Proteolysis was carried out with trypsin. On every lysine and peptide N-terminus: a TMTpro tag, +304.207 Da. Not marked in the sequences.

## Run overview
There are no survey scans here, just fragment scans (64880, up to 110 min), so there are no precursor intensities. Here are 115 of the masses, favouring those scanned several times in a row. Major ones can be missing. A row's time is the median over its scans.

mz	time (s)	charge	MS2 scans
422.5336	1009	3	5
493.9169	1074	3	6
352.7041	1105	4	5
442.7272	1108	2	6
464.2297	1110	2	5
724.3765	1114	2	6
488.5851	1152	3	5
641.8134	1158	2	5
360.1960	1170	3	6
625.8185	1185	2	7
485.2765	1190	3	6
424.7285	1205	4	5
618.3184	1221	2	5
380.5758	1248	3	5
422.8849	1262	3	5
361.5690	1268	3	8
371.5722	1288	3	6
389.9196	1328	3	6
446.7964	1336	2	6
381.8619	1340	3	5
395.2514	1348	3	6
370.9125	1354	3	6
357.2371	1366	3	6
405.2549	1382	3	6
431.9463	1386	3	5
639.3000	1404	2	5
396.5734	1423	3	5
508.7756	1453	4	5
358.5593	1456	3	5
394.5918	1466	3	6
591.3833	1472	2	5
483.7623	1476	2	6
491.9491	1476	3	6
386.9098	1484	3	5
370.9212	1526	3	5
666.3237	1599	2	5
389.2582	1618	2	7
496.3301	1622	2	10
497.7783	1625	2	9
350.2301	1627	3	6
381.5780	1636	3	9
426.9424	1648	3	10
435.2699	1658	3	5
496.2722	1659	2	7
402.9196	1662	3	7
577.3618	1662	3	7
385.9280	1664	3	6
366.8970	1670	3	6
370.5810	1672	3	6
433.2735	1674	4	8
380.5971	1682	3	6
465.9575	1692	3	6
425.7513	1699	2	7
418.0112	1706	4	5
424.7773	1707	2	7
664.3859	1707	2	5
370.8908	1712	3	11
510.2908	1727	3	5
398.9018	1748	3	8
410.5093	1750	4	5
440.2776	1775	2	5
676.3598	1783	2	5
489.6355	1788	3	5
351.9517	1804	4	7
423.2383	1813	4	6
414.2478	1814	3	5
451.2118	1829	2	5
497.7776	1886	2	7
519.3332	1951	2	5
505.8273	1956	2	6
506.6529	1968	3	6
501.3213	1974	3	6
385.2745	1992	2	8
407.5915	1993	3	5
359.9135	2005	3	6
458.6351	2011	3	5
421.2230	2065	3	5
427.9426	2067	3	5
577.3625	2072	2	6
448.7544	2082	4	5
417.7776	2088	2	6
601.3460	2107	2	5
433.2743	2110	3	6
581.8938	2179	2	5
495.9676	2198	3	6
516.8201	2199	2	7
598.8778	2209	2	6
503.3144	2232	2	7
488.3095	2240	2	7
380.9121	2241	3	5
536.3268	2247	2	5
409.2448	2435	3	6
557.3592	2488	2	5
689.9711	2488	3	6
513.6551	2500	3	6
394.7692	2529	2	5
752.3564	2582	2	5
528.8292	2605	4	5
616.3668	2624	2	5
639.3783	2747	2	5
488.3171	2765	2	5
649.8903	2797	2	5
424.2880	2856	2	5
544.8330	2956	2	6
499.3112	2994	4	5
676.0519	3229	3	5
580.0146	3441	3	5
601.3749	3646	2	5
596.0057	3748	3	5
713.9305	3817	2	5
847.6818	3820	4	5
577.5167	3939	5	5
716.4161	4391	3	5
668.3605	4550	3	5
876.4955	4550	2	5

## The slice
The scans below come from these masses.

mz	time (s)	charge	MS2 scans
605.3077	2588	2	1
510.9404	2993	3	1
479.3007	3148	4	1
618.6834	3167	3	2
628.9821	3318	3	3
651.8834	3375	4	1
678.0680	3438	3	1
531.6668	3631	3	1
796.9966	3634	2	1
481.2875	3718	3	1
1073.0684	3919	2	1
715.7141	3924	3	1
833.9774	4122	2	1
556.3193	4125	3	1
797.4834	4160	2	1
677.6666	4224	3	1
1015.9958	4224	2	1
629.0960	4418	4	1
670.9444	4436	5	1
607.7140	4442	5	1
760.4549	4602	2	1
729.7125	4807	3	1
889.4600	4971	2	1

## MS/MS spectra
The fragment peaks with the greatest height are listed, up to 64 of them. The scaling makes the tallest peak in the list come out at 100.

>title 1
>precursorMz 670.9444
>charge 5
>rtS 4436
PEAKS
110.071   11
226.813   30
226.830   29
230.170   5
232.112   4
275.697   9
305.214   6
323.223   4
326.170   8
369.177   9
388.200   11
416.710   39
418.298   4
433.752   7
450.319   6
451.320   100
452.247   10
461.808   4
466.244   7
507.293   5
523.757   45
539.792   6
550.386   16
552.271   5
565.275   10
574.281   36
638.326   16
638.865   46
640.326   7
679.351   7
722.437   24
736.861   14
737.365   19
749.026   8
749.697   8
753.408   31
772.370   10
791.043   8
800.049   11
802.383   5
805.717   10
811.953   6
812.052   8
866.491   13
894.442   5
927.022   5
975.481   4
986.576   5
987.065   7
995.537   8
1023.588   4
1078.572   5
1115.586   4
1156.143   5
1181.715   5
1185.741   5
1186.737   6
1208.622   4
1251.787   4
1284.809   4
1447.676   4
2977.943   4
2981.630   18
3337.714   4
Explained peaks:
| m/z | ion |
|---|---|
| 451.320 | y1 |
| 550.386 | y2 |
| 275.697 | y2^2+ |
| 722.437 | y4 |
| 507.293 | b2 |
| 638.326 | b3 |
| 388.200 | b4^2+ |
| 416.710 | b5^2+ |
| 466.244 | b6^2+ |
| 523.757 | b7^2+ |
| 574.281 | b8^2+ |
| 679.351 | b10^2+ |
| 736.861 | b11^2+ |
| 975.481 | b15^2+ |
| 749.026 | b18^3+ |
| 565.275 | b8-H2O^2+ |
| 326.170 | internal-PID |
| 369.177 | internal-PVGD |
| 110.071 | Imm-H |
| 305.214 | intact tag |
| 737.365 | b11^2+ 13C |
First choice: MAMHGVDTPIDYLNSHGTSTPVGDVK
Estimated confidence: 0.99

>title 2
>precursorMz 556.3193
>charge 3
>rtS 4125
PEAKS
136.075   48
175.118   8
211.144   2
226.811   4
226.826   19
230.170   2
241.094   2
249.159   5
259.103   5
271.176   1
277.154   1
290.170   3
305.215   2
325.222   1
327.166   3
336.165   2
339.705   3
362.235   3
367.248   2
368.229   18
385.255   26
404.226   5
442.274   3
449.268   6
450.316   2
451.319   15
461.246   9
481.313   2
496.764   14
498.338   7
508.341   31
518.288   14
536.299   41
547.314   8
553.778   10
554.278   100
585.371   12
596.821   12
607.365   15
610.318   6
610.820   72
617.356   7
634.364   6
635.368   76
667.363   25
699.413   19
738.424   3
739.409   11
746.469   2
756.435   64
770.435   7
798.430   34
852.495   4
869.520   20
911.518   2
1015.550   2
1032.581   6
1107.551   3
Explained peaks:
| m/z | ion |
|---|---|
| 175.118 | y1 |
| 385.255 | y3 |
| 498.338 | y4 |
| 585.371 | y5 |
| 699.413 | y6 |
| 756.435 | y7 |
| 869.520 | y8 |
| 1032.581 | y9 |
| 362.235 | b1 |
| 449.268 | b2 |
| 536.299 | b3 |
| 635.368 | b4 |
| 798.430 | b5 |
| 911.518 | b6 |
| 271.176 | y2-NH3 |
| 368.229 | y3-NH3 |
| 481.313 | y4-NH3 |
| 738.424 | y7-H2O |
| 739.409 | y7-NH3 |
| 852.495 | y8-NH3 |
| 1015.550 | y9-NH3 |
| 518.288 | b3-H2O |
| 617.356 | b4-H2O |
| 770.435 | a5 |
| 211.144 | internal-LP |
| 241.094 | internal-GNS-H2O |
| 249.159 | internal-YL-CO |
| 259.103 | internal-GNS |
| 277.154 | internal-YL |
| 136.075 | Imm-Y |
| 305.215 | intact tag |
First choice: GSSVYLGNSLPIR
Estimated confidence: 0.99

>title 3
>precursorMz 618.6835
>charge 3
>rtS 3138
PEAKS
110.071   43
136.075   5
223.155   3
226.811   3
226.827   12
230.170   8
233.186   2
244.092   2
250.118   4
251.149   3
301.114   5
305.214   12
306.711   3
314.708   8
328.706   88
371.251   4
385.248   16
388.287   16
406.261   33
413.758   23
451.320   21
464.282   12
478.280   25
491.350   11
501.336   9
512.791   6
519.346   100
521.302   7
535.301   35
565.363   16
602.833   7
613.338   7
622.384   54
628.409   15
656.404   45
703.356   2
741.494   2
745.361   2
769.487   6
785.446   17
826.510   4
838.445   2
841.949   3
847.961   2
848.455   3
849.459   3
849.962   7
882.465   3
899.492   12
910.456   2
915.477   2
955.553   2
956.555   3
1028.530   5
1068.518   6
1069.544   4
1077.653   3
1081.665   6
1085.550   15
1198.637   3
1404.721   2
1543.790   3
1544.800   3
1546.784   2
Explained peaks:
| m/z | ion |
|---|---|
| 451.320 | y1 |
| 565.363 | y2 |
| 622.384 | y3 |
| 785.446 | y4 |
| 899.492 | y5 |
| 1028.530 | y6 |
| 1085.550 | y7 |
| 1198.637 | y8 |
| 406.261 | b1 |
| 519.346 | b2 |
| 656.404 | b3 |
| 328.706 | b3^2+ |
| 769.487 | b4 |
| 385.248 | b4^2+ |
| 826.510 | b5 |
| 413.758 | b5^2+ |
| 955.553 | b6 |
| 478.280 | b6^2+ |
| 535.301 | b7^2+ |
| 882.465 | y5-NH3 |
| 1068.518 | y7-NH3 |
| 501.336 | b2-H2O |
| 491.350 | a2 |
| 628.409 | a3 |
| 741.494 | a4 |
| 223.155 | internal-IH-CO |
| 244.092 | internal-EN |
| 251.149 | internal-IH |
| 301.114 | internal-GEN |
| 110.071 | Imm-H |
| 136.075 | Imm-Y |
| 305.214 | intact tag |
| 956.555 | b6 13C |
First choice: TIHLGENYGNK
Estimated confidence: 0.99

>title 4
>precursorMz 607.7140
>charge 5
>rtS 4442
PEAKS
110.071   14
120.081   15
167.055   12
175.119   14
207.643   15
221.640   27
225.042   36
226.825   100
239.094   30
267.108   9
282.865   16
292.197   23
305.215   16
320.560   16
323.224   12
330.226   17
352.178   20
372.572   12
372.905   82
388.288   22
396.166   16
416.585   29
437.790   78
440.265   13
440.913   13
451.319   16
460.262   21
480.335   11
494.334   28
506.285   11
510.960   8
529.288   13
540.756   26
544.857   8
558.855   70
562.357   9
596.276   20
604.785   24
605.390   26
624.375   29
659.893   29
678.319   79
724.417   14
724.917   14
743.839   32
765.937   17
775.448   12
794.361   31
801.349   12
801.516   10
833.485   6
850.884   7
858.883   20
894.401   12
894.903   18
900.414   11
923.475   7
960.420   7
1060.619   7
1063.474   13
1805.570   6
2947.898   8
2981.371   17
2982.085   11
Explained peaks:
| m/z | ion |
|---|---|
| 175.119 | y1 |
| 460.262 | y3 |
| 352.178 | y5^2+ |
| 540.756 | y8^2+ |
| 604.785 | y9^2+ |
| 678.319 | y10^2+ |
| 743.839 | y11^2+ |
| 794.361 | y12^2+ |
| 858.883 | y13^2+ |
| 894.401 | y14^2+ |
| 221.640 | b1^2+ |
| 437.790 | b2^2+ |
| 292.197 | b2^3+ |
| 494.334 | b3^2+ |
| 558.855 | b4^2+ |
| 372.905 | b4^3+ |
| 624.375 | b5^2+ |
| 416.585 | b5^3+ |
| 659.893 | b6^2+ |
| 440.265 | b6^3+ |
| 724.417 | b7^2+ |
| 801.349 | y6-NH3 |
| 900.414 | y7-NH3 |
| 1063.474 | y8-NH3 |
| 596.276 | y9-NH3^2+ |
| 765.937 | b8-H2O^2+ |
| 110.071 | Imm-H |
| 120.081 | Imm-F |
| 305.215 | intact tag |
| 724.917 | b7^2+ 13C |
| 894.903 | y14^2+ 13C |
First choice: HKIEMAETMFQYVDQDRER
Estimated confidence: 0.99

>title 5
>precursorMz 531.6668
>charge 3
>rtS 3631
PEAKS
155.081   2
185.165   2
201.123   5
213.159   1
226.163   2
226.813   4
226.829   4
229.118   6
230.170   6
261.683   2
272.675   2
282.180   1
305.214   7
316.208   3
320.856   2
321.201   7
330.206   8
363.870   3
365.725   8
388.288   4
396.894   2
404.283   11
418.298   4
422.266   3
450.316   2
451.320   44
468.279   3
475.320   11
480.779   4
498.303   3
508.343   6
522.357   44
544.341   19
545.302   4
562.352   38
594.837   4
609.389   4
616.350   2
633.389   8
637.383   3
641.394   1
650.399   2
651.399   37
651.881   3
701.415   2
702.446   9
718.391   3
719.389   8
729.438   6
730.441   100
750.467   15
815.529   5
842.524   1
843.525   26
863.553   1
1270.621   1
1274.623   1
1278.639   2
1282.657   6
Explained peaks:
| m/z | ion |
|---|---|
| 451.320 | y1 |
| 226.163 | y1^2+ |
| 522.357 | y2 |
| 261.683 | y2^2+ |
| 651.399 | y3 |
| 750.467 | y4 |
| 863.553 | y5 |
| 404.283 | b1 |
| 475.320 | b2 |
| 562.352 | b3 |
| 730.441 | b5 |
| 843.525 | b6 |
| 633.389 | y3-H2O |
| 544.341 | b3-H2O |
| 641.394 | b4-H2O |
| 702.446 | a5 |
| 815.529 | a6 |
| 185.165 | internal-IV-CO |
| 201.123 | internal-VE-CO |
| 213.159 | internal-IV |
| 229.118 | internal-VE |
| 282.180 | internal-PAI |
| 305.214 | intact tag |
First choice: VASPAIVEAK
Estimated confidence: 0.90
Lower-ranked matches: VLPQTEVAK 0.05

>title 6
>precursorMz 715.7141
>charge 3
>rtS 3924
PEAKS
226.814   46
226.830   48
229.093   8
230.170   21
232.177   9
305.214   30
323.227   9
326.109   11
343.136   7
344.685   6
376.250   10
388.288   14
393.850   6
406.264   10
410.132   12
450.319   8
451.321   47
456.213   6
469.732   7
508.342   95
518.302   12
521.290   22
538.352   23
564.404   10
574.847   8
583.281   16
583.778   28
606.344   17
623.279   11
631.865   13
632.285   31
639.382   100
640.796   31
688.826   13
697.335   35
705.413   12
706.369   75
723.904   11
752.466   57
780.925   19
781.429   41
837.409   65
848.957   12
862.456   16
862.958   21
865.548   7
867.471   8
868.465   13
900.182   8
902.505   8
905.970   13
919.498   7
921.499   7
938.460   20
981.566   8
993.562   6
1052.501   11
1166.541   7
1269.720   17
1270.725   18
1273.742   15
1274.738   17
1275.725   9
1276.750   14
Explained peaks:
| m/z | ion |
|---|---|
| 451.321 | y1 |
| 508.342 | y2 |
| 639.382 | y3 |
| 752.466 | y4 |
| 865.548 | y5 |
| 406.264 | b1 |
| 521.290 | b2 |
| 706.369 | b4 |
| 837.409 | b5 |
| 938.460 | b6 |
| 1052.501 | b7 |
| 1166.541 | b8 |
| 343.136 | internal-NNN |
| 305.214 | intact tag |
First choice: TDGQMTNNNLLMGK
Estimated confidence: 0.99

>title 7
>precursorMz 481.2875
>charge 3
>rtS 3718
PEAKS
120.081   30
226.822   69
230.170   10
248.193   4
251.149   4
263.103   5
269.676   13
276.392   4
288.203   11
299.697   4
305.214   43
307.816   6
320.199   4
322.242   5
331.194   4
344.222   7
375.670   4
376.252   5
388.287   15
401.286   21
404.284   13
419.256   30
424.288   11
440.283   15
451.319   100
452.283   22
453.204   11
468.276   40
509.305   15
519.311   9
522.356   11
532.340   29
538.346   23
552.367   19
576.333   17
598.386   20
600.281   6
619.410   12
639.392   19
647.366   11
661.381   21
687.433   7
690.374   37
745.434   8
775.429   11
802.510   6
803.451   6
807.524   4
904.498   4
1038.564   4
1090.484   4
Explained peaks:
| m/z | ion |
|---|---|
| 288.203 | y2 |
| 401.286 | y3 |
| 538.346 | y4 |
| 269.676 | y4^2+ |
| 639.392 | y5 |
| 320.199 | y5^2+ |
| 1038.564 | y9 |
| 404.284 | b1 |
| 519.311 | b2 |
| 576.333 | b3 |
| 690.374 | b4 |
| 803.451 | b5 |
| 904.498 | b6 |
| 305.214 | intact tag |
First choice: VDGNLTHLIR
Estimated confidence: 0.99

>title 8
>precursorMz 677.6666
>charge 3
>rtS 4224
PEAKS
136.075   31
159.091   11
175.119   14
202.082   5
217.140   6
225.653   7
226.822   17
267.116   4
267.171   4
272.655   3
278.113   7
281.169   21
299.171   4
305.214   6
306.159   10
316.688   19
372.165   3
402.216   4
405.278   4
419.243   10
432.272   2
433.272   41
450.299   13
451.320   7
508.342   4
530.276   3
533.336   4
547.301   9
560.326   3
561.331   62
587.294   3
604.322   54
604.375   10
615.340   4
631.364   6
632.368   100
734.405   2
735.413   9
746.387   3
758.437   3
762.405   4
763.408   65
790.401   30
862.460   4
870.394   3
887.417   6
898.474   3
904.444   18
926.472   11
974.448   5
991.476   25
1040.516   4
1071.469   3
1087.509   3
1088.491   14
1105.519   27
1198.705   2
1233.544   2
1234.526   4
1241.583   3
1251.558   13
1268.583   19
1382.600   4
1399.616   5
Explained peaks:
| m/z | ion |
|---|---|
| 175.119 | y1 |
| 306.159 | y2 |
| 419.243 | y3 |
| 547.301 | y4 |
| 604.322 | y5 |
| 790.401 | y6 |
| 904.444 | y7 |
| 991.476 | y8 |
| 1105.519 | y9 |
| 1268.583 | y10 |
| 1399.616 | y11 |
| 433.272 | b1 |
| 561.331 | b2 |
| 632.368 | b3 |
| 763.408 | b4 |
| 926.472 | b5 |
| 1040.516 | b6 |
| 1241.583 | b8 |
| 402.216 | y3-NH3 |
| 530.276 | y4-NH3 |
| 587.294 | y5-NH3 |
| 887.417 | y7-NH3 |
| 974.448 | y8-NH3 |
| 1087.509 | y9-H2O |
| 1088.491 | y9-NH3 |
| 1251.558 | y10-NH3 |
| 1382.600 | y11-NH3 |
| 615.340 | b3-NH3 |
| 746.387 | b4-NH3 |
| 405.278 | a1 |
| 533.336 | a2 |
| 604.375 | a3 |
| 735.413 | a4 |
| 898.474 | a5 |
| 202.082 | internal-NS |
| 278.113 | internal-YN |
| 299.171 | internal-GQL |
| 372.165 | internal-WGQ |
| 136.075 | Imm-Y |
| 159.091 | Imm-W |
| 305.214 | intact tag |
First choice: QQAMYNSNWGQLMR
Estimated confidence: 0.99

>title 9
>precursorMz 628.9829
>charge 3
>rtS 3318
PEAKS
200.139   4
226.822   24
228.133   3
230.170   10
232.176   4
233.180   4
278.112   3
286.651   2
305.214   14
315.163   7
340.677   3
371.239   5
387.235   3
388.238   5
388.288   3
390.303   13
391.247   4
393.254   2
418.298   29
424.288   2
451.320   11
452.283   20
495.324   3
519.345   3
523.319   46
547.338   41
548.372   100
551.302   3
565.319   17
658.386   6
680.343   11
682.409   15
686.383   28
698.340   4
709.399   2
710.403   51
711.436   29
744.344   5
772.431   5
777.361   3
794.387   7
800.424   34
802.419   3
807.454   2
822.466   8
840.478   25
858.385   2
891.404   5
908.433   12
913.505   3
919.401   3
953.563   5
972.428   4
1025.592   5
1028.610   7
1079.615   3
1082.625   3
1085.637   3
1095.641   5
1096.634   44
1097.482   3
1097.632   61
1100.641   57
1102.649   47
Explained peaks:
| m/z | ion |
|---|---|
| 286.651 | y4^2+ |
| 315.163 | y5^2+ |
| 744.344 | y6 |
| 858.385 | y7 |
| 972.428 | y8 |
| 452.283 | b1 |
| 523.319 | b2 |
| 686.383 | b3 |
| 800.424 | b4 |
| 913.505 | b5 |
| 371.239 | y3-CH4SO |
| 565.319 | y5-CH4SO |
| 680.343 | y6-CH4SO |
| 794.387 | y7-CH4SO |
| 908.433 | y8-CH4SO |
| 424.288 | a1 |
| 495.324 | a2 |
| 658.386 | a3 |
| 772.431 | a4 |
| 305.214 | intact tag |
First choice: FAYNINNN[Deamidated]GHM[Oxidation]LR
Estimated confidence: 0.95

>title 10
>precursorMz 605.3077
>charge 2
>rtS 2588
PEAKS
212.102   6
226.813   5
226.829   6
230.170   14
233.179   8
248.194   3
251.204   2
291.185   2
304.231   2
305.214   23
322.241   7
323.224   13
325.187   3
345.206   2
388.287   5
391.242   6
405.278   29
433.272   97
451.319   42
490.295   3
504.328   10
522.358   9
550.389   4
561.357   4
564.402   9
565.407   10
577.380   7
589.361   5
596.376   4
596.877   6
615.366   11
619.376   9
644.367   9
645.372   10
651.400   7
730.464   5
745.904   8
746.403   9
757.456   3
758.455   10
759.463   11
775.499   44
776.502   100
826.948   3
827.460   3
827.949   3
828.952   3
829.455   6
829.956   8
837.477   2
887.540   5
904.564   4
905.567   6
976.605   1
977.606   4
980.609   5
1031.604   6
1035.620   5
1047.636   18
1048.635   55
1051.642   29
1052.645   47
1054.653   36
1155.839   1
Explained peaks: no assignments
First choice: no confident match

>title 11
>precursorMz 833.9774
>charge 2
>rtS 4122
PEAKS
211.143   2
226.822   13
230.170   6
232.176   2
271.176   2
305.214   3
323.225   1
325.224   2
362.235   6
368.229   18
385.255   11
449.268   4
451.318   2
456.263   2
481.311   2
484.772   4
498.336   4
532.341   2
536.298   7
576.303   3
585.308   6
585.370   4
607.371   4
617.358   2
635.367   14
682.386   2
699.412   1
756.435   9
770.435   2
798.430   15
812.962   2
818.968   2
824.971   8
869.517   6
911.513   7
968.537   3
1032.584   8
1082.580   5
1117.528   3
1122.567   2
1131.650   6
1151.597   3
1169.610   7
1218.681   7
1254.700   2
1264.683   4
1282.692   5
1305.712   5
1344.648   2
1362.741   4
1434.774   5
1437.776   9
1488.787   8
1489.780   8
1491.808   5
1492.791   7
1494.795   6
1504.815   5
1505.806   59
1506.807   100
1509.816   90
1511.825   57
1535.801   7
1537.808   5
The same neutral mass as scan 2, at another charge and at about the same time. Recurring here: that scan's b6, y3, y4, y5, y6, y7, y8 and y9.
Explained peaks:
| m/z | ion |
|---|---|
| 385.255 | y3 |
| 498.336 | y4 |
| 585.370 | y5 |
| 699.412 | y6 |
| 756.435 | y7 |
| 869.517 | y8 |
| 1032.584 | y9 |
| 1131.650 | y10 |
| 1218.681 | y11 |
| 1305.712 | y12 |
| 362.235 | b1 |
| 449.268 | b2 |
| 536.298 | b3 |
| 635.367 | b4 |
| 798.430 | b5 |
| 911.513 | b6 |
| 968.537 | b7 |
| 1082.580 | b8 |
| 1169.610 | b9 |
| 1282.692 | b10 |
| 271.176 | y2-NH3 |
| 368.229 | y3-NH3 |
| 481.311 | y4-NH3 |
| 682.386 | y6-NH3 |
| 617.358 | b4-H2O |
| 1151.597 | b9-H2O |
| 1264.683 | b10-H2O |
| 607.371 | a4 |
| 770.435 | a5 |
| 1254.700 | a10 |
| 824.971 | precursor-H2O^2+ |
| 305.214 | intact tag |
First choice: GSSVYLGNSLPIR
Estimated confidence: 0.99

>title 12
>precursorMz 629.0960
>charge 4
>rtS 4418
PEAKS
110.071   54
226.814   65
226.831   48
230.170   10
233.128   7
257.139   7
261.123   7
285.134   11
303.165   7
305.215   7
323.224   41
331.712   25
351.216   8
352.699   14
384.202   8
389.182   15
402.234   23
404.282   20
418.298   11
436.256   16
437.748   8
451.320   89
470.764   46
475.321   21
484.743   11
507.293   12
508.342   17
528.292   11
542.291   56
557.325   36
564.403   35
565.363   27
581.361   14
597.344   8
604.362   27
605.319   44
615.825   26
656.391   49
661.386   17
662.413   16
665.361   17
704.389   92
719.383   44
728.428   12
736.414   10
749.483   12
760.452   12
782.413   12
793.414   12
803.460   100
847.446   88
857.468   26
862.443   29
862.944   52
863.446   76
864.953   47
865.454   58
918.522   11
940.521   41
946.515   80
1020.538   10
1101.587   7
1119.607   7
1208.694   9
Explained peaks:
| m/z | ion |
|---|---|
| 451.320 | y1 |
| 564.403 | y2 |
| 749.483 | y4 |
| 1208.694 | y8 |
| 605.319 | b3 |
| 704.389 | b4 |
| 803.460 | b5 |
| 847.446 | y13-NH3^2+ |
| 946.515 | y15-NH3^2+ |
| 857.468 | b6-NH3 |
| 1101.587 | b9-H2O |
| 389.182 | internal-PYQ |
| 305.215 | intact tag |
First choice: NEGVVASSAWPYQANALK
Estimated confidence: 0.90

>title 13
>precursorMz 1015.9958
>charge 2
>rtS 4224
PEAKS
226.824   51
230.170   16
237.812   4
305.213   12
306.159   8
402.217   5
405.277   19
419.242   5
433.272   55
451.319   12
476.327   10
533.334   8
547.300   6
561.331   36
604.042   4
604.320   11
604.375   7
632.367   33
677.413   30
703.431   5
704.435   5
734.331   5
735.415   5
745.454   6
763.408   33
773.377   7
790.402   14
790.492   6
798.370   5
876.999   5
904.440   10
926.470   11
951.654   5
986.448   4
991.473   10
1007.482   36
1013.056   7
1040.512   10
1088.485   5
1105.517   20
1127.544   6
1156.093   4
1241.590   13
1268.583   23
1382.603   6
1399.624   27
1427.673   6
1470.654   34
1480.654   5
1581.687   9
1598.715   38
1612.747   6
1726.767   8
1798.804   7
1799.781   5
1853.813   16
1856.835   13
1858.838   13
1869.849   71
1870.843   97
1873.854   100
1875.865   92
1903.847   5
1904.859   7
The same neutral mass as scan 8, in a different charge state and at about the same time. The peaks in common include scan 8's y4, y5, y6, y7, y8, y9, y10 and y11.
Explained peaks:
| m/z | ion |
|---|---|
| 306.159 | y2 |
| 419.242 | y3 |
| 547.300 | y4 |
| 604.320 | y5 |
| 790.402 | y6 |
| 904.440 | y7 |
| 991.473 | y8 |
| 1105.517 | y9 |
| 1268.583 | y10 |
| 1399.624 | y11 |
| 1470.654 | y12 |
| 1598.715 | y13 |
| 433.272 | b1 |
| 561.331 | b2 |
| 632.367 | b3 |
| 763.408 | b4 |
| 926.470 | b5 |
| 1040.512 | b6 |
| 1127.544 | b7 |
| 1241.590 | b8 |
| 1427.673 | b9 |
| 1612.747 | b11 |
| 402.217 | y3-NH3 |
| 773.377 | y6-NH3 |
| 1088.485 | y9-NH3 |
| 1382.603 | y11-NH3 |
| 1581.687 | y13-NH3 |
| 405.277 | a1 |
| 533.334 | a2 |
| 604.375 | a3 |
| 735.415 | a4 |
| 1007.482 | precursor-NH3^2+ |
| 305.213 | intact tag |
First choice: QQAMYNSNWGQLMR
Estimated confidence: 0.99

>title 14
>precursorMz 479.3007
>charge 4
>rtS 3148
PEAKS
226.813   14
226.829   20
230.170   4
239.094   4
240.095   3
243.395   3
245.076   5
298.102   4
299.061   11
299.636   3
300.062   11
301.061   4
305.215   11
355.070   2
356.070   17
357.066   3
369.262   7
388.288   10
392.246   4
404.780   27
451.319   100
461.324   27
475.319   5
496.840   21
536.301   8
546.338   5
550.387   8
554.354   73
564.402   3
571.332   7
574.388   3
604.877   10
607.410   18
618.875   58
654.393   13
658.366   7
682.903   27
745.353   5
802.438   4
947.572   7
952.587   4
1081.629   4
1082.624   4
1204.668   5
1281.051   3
Explained peaks:
| m/z | ion |
|---|---|
| 451.319 | y1 |
| 550.387 | y2 |
| 607.410 | y3 |
| 369.262 | b1^2+ |
| 404.780 | b2^2+ |
| 461.324 | b3^2+ |
| 496.840 | b4^2+ |
| 554.354 | b5^2+ |
| 618.875 | b6^2+ |
| 654.393 | b7^2+ |
| 682.903 | b8^2+ |
| 245.076 | internal-DE |
| 305.215 | intact tag |
First choice: KALADEAGVK
Estimated confidence: 0.99

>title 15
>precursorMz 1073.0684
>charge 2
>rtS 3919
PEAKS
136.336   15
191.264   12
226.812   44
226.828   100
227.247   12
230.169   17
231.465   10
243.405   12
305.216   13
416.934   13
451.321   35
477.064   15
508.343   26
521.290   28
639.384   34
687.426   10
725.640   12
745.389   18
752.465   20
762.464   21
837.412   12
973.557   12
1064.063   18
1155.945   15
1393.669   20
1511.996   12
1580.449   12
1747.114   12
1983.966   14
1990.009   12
Same neutral mass as scan 6, at another charge and at about the same time. Recurring here: that scan's b2, b5, y1, y2, y3 and y4.
Explained peaks:
| m/z | ion |
|---|---|
| 451.321 | y1 |
| 508.343 | y2 |
| 639.384 | y3 |
| 752.465 | y4 |
| 521.290 | b2 |
| 837.412 | b5 |
| 1393.669 | b10 |
| 1064.063 | precursor-H2O^2+ |
| 305.216 | intact tag |
First choice: TDGQMTNNNLLMGK
Estimated confidence: 0.90

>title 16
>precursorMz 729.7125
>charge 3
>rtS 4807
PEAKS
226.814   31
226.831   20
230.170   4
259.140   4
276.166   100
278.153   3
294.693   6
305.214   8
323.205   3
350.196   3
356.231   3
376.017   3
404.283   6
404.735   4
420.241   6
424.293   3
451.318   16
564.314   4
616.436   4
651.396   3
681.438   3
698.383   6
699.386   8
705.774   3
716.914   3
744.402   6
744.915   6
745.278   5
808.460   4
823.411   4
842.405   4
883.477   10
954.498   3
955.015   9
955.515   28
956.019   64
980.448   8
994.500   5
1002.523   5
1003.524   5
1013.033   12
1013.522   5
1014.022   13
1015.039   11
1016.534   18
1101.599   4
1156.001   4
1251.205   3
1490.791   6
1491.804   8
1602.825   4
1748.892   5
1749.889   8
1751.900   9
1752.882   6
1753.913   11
Explained peaks:
| m/z | ion |
|---|---|
| 451.318 | y1 |
| 294.693 | y2^2+ |
| 323.205 | y3^2+ |
| 808.460 | y4 |
| 404.735 | y4^2+ |
| 564.314 | b2 |
| 980.448 | b5 |
| 305.214 | intact tag |
First choice: QMWDDLADVYGHK at M+1
Estimated confidence: 0.75
Lower-ranked matches: other 0.25

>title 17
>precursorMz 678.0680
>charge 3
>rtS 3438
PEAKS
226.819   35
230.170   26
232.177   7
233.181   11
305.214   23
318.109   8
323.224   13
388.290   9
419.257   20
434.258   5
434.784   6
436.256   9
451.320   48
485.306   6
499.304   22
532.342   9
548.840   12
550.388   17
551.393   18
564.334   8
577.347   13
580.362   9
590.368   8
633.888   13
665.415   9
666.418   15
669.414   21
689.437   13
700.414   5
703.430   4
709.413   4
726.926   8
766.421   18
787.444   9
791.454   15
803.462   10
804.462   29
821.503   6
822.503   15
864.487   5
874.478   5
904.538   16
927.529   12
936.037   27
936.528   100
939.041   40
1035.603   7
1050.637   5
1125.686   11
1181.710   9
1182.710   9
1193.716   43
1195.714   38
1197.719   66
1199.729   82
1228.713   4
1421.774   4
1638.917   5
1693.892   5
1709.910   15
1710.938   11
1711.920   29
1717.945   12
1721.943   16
Explained peaks:
| m/z | ion |
|---|---|
| 451.320 | y1 |
| 580.362 | y2 |
| 709.413 | y3 |
| 766.421 | y4 |
| 936.528 | y6 |
| 1035.603 | y7 |
| 436.256 | b1 |
| 434.784 | b2^2+ |
| 499.304 | b3^2+ |
| 548.840 | b4^2+ |
| 577.347 | b5^2+ |
| 633.888 | b6^2+ |
| 726.926 | b8^2+ |
| 791.454 | b9^2+ |
| 305.214 | intact tag |
First choice: MKEVGLGEEK
Estimated confidence: 0.99

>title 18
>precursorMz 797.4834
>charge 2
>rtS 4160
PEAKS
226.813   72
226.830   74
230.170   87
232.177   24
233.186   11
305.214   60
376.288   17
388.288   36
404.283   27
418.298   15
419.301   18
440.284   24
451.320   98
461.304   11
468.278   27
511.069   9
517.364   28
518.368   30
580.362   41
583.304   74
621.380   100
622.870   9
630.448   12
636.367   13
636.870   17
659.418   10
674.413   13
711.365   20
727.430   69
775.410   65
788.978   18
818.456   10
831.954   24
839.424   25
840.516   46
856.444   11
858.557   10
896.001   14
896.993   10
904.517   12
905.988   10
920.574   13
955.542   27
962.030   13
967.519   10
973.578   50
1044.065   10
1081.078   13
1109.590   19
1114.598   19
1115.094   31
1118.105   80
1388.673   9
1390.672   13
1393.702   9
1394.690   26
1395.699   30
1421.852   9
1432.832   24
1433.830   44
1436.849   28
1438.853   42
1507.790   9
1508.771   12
Explained peaks:
| m/z | ion |
|---|---|
| 621.380 | y5 |
| 404.283 | b1 |
| 517.364 | b2 |
| 630.448 | b3 |
| 858.557 | b5 |
| 973.578 | b6 |
| 376.288 | a1 |
| 305.214 | intact tag |
First choice: VLIIDDHPIVR
Estimated confidence: 0.90
Likely also present: YDQQKYDIFEK/3 at m/z 797.11, with y1 451.320, y2 580.362, b2 583.304, b3 711.365, y3 727.430, y4 840.516, y5 955.542

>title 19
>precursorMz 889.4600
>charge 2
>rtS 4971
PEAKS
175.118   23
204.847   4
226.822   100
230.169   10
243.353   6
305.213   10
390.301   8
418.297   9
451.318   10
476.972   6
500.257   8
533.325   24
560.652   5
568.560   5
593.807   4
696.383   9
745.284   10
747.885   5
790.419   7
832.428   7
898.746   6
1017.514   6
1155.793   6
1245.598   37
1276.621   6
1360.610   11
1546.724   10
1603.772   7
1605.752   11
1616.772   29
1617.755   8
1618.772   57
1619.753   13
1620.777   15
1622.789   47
Explained peaks:
| m/z | ion |
|---|---|
| 175.118 | y1 |
| 832.428 | y7 |
| 1245.598 | y10 |
| 1360.610 | y11 |
| 418.297 | b1 |
| 533.325 | b2 |
| 696.383 | b3 |
| 1017.514 | b6 |
| 1276.621 | b8 |
| 1603.772 | b11 |
| 390.301 | a1 |
| 305.213 | intact tag |
First choice: LDYYSAMQVLDR
Estimated confidence: 0.99

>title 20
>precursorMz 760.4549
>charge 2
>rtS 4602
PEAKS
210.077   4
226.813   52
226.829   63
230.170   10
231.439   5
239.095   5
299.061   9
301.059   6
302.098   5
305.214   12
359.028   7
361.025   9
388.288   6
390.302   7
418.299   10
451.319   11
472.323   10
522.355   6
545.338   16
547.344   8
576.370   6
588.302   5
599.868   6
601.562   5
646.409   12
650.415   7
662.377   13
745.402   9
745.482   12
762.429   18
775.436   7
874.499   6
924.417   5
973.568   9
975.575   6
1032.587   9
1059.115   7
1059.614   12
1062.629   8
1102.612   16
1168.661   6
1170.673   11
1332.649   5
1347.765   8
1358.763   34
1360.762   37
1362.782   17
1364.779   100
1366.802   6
Explained peaks:
| m/z | ion |
|---|---|
| 545.338 | y5 |
| 775.436 | y7 |
| 874.499 | y8 |
| 973.568 | y9 |
| 1102.612 | y10 |
| 418.299 | b1 |
| 547.344 | b2 |
| 646.409 | b3 |
| 745.482 | b4 |
| 975.575 | b6 |
| 1032.587 | b7 |
| 390.302 | a1 |
| 305.214 | intact tag |
First choice: LEVVTEGVLTR
Estimated confidence: 0.99

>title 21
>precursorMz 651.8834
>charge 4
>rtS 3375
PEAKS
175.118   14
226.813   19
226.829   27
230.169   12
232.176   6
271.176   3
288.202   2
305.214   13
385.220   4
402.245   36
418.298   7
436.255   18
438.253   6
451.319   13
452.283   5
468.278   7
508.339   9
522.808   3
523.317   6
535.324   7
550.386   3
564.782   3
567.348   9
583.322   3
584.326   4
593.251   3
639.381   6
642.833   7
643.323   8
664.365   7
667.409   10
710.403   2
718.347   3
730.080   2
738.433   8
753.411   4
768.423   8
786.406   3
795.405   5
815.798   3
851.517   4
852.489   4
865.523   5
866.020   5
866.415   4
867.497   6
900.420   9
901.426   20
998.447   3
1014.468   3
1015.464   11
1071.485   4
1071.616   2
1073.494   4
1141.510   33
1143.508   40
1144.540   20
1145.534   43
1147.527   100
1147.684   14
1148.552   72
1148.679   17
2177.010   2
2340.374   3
Explained peaks:
| m/z | ion |
|---|---|
| 451.319 | y1 |
| 738.433 | y4 |
| 438.253 | y5^2+ |
| 852.489 | y10^2+ |
| 418.298 | b1 |
| 667.409 | b7^2+ |
| 865.523 | b11^2+ |
| 305.214 | intact tag |
| 866.020 | b11^2+ 13C |
First choice: LPASVEKPVAEHASEK
Estimated confidence: 0.90

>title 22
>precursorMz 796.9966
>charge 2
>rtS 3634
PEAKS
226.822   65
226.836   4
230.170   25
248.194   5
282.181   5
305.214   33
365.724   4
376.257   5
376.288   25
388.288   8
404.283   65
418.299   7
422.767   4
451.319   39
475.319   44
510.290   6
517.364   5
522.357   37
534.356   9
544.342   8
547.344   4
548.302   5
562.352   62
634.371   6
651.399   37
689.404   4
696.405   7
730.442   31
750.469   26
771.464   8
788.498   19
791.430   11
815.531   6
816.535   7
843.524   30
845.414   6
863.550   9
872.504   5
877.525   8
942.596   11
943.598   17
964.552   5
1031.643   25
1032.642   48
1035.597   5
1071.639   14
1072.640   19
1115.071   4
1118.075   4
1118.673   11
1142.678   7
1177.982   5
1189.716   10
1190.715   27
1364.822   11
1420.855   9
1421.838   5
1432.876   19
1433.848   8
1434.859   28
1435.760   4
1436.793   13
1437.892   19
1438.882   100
Same neutral mass as scan 5, in a different charge state and at about the same time. Shared peaks include scan 5's b3, b5, b6, y1, y2, y3, y4 and y5.
Explained peaks:
| m/z | ion |
|---|---|
| 451.319 | y1 |
| 522.357 | y2 |
| 651.399 | y3 |
| 750.469 | y4 |
| 863.550 | y5 |
| 1031.643 | y7 |
| 1118.673 | y8 |
| 1189.716 | y9 |
| 404.283 | b1 |
| 475.319 | b2 |
| 562.352 | b3 |
| 730.442 | b5 |
| 843.524 | b6 |
| 942.596 | b7 |
| 1071.639 | b8 |
| 1142.678 | b9 |
| 634.371 | y3-NH3 |
| 544.342 | b3-H2O |
| 376.288 | a1 |
| 534.356 | a3 |
| 815.531 | a6 |
| 282.181 | internal-PAI |
| 510.290 | internal-PAIVE |
| 305.214 | intact tag |
First choice: VASPAIVEAK
Estimated confidence: 0.90
Lower-ranked matches: VLPQTEVAK 0.05

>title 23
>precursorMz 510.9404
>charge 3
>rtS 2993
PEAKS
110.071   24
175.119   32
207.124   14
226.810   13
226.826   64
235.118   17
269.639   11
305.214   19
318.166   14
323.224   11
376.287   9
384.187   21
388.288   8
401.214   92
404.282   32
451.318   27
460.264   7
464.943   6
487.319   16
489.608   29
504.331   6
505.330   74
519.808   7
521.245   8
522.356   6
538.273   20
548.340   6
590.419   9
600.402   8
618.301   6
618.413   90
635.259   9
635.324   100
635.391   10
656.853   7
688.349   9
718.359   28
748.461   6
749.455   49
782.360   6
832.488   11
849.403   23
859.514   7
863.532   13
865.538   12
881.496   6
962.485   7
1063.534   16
Explained peaks:
| m/z | ion |
|---|---|
| 175.119 | y1 |
| 401.214 | y3 |
| 538.273 | y4 |
| 269.639 | y4^2+ |
| 635.324 | y5 |
| 318.166 | y5^2+ |
| 782.360 | y6 |
| 404.282 | b1 |
| 505.330 | b2 |
| 618.413 | b3 |
| 749.455 | b4 |
| 384.187 | y3-NH3 |
| 521.245 | y4-NH3 |
| 618.301 | y5-NH3 |
| 718.359 | y6-CH4SO |
| 849.403 | y7-CH4SO |
| 962.485 | y8-CH4SO |
| 1063.534 | y9-CH4SO |
| 487.319 | b2-H2O |
| 600.402 | b3-H2O |
| 832.488 | b5-CH4SO |
| 376.287 | a1 |
| 590.419 | a3 |
| 489.608 | precursor-CH4SO^3+ |
| 207.124 | internal-PH-CO |
| 235.118 | internal-PH |
| 110.071 | Imm-H |
| 305.214 | intact tag |
First choice: VTIMM[Oxidation]PHPER
Estimated confidence: 0.99

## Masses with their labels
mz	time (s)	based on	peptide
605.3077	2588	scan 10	unassigned
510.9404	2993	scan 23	VTIMM[Oxidation]PHPER
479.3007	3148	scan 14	KALADEAGVK
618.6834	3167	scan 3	TIHLGENYGNK
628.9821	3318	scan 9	FAYNINNN[Deamidated]GHM[Oxidation]LR
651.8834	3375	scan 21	LPASVEKPVAEHASEK
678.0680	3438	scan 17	MKEVGLGEEK
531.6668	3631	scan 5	VASPAIVEAK
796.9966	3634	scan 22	VASPAIVEAK
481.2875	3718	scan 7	VDGNLTHLIR
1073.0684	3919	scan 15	TDGQMTNNNLLMGK
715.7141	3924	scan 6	TDGQMTNNNLLMGK
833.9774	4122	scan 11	GSSVYLGNSLPIR
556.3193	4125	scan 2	GSSVYLGNSLPIR
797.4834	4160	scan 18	VLIIDDHPIVR
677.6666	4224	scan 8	QQAMYNSNWGQLMR
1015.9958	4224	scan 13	QQAMYNSNWGQLMR
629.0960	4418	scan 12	NEGVVASSAWPYQANALK
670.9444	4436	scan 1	MAMHGVDTPIDYLNSHGTSTPVGDVK
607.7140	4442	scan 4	HKIEMAETMFQYVDQDRER
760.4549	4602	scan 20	LEVVTEGVLTR
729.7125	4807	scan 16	QMWDDLADVYGHK at M+1 (uncertain)
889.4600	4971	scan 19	LDYYSAMQVLDR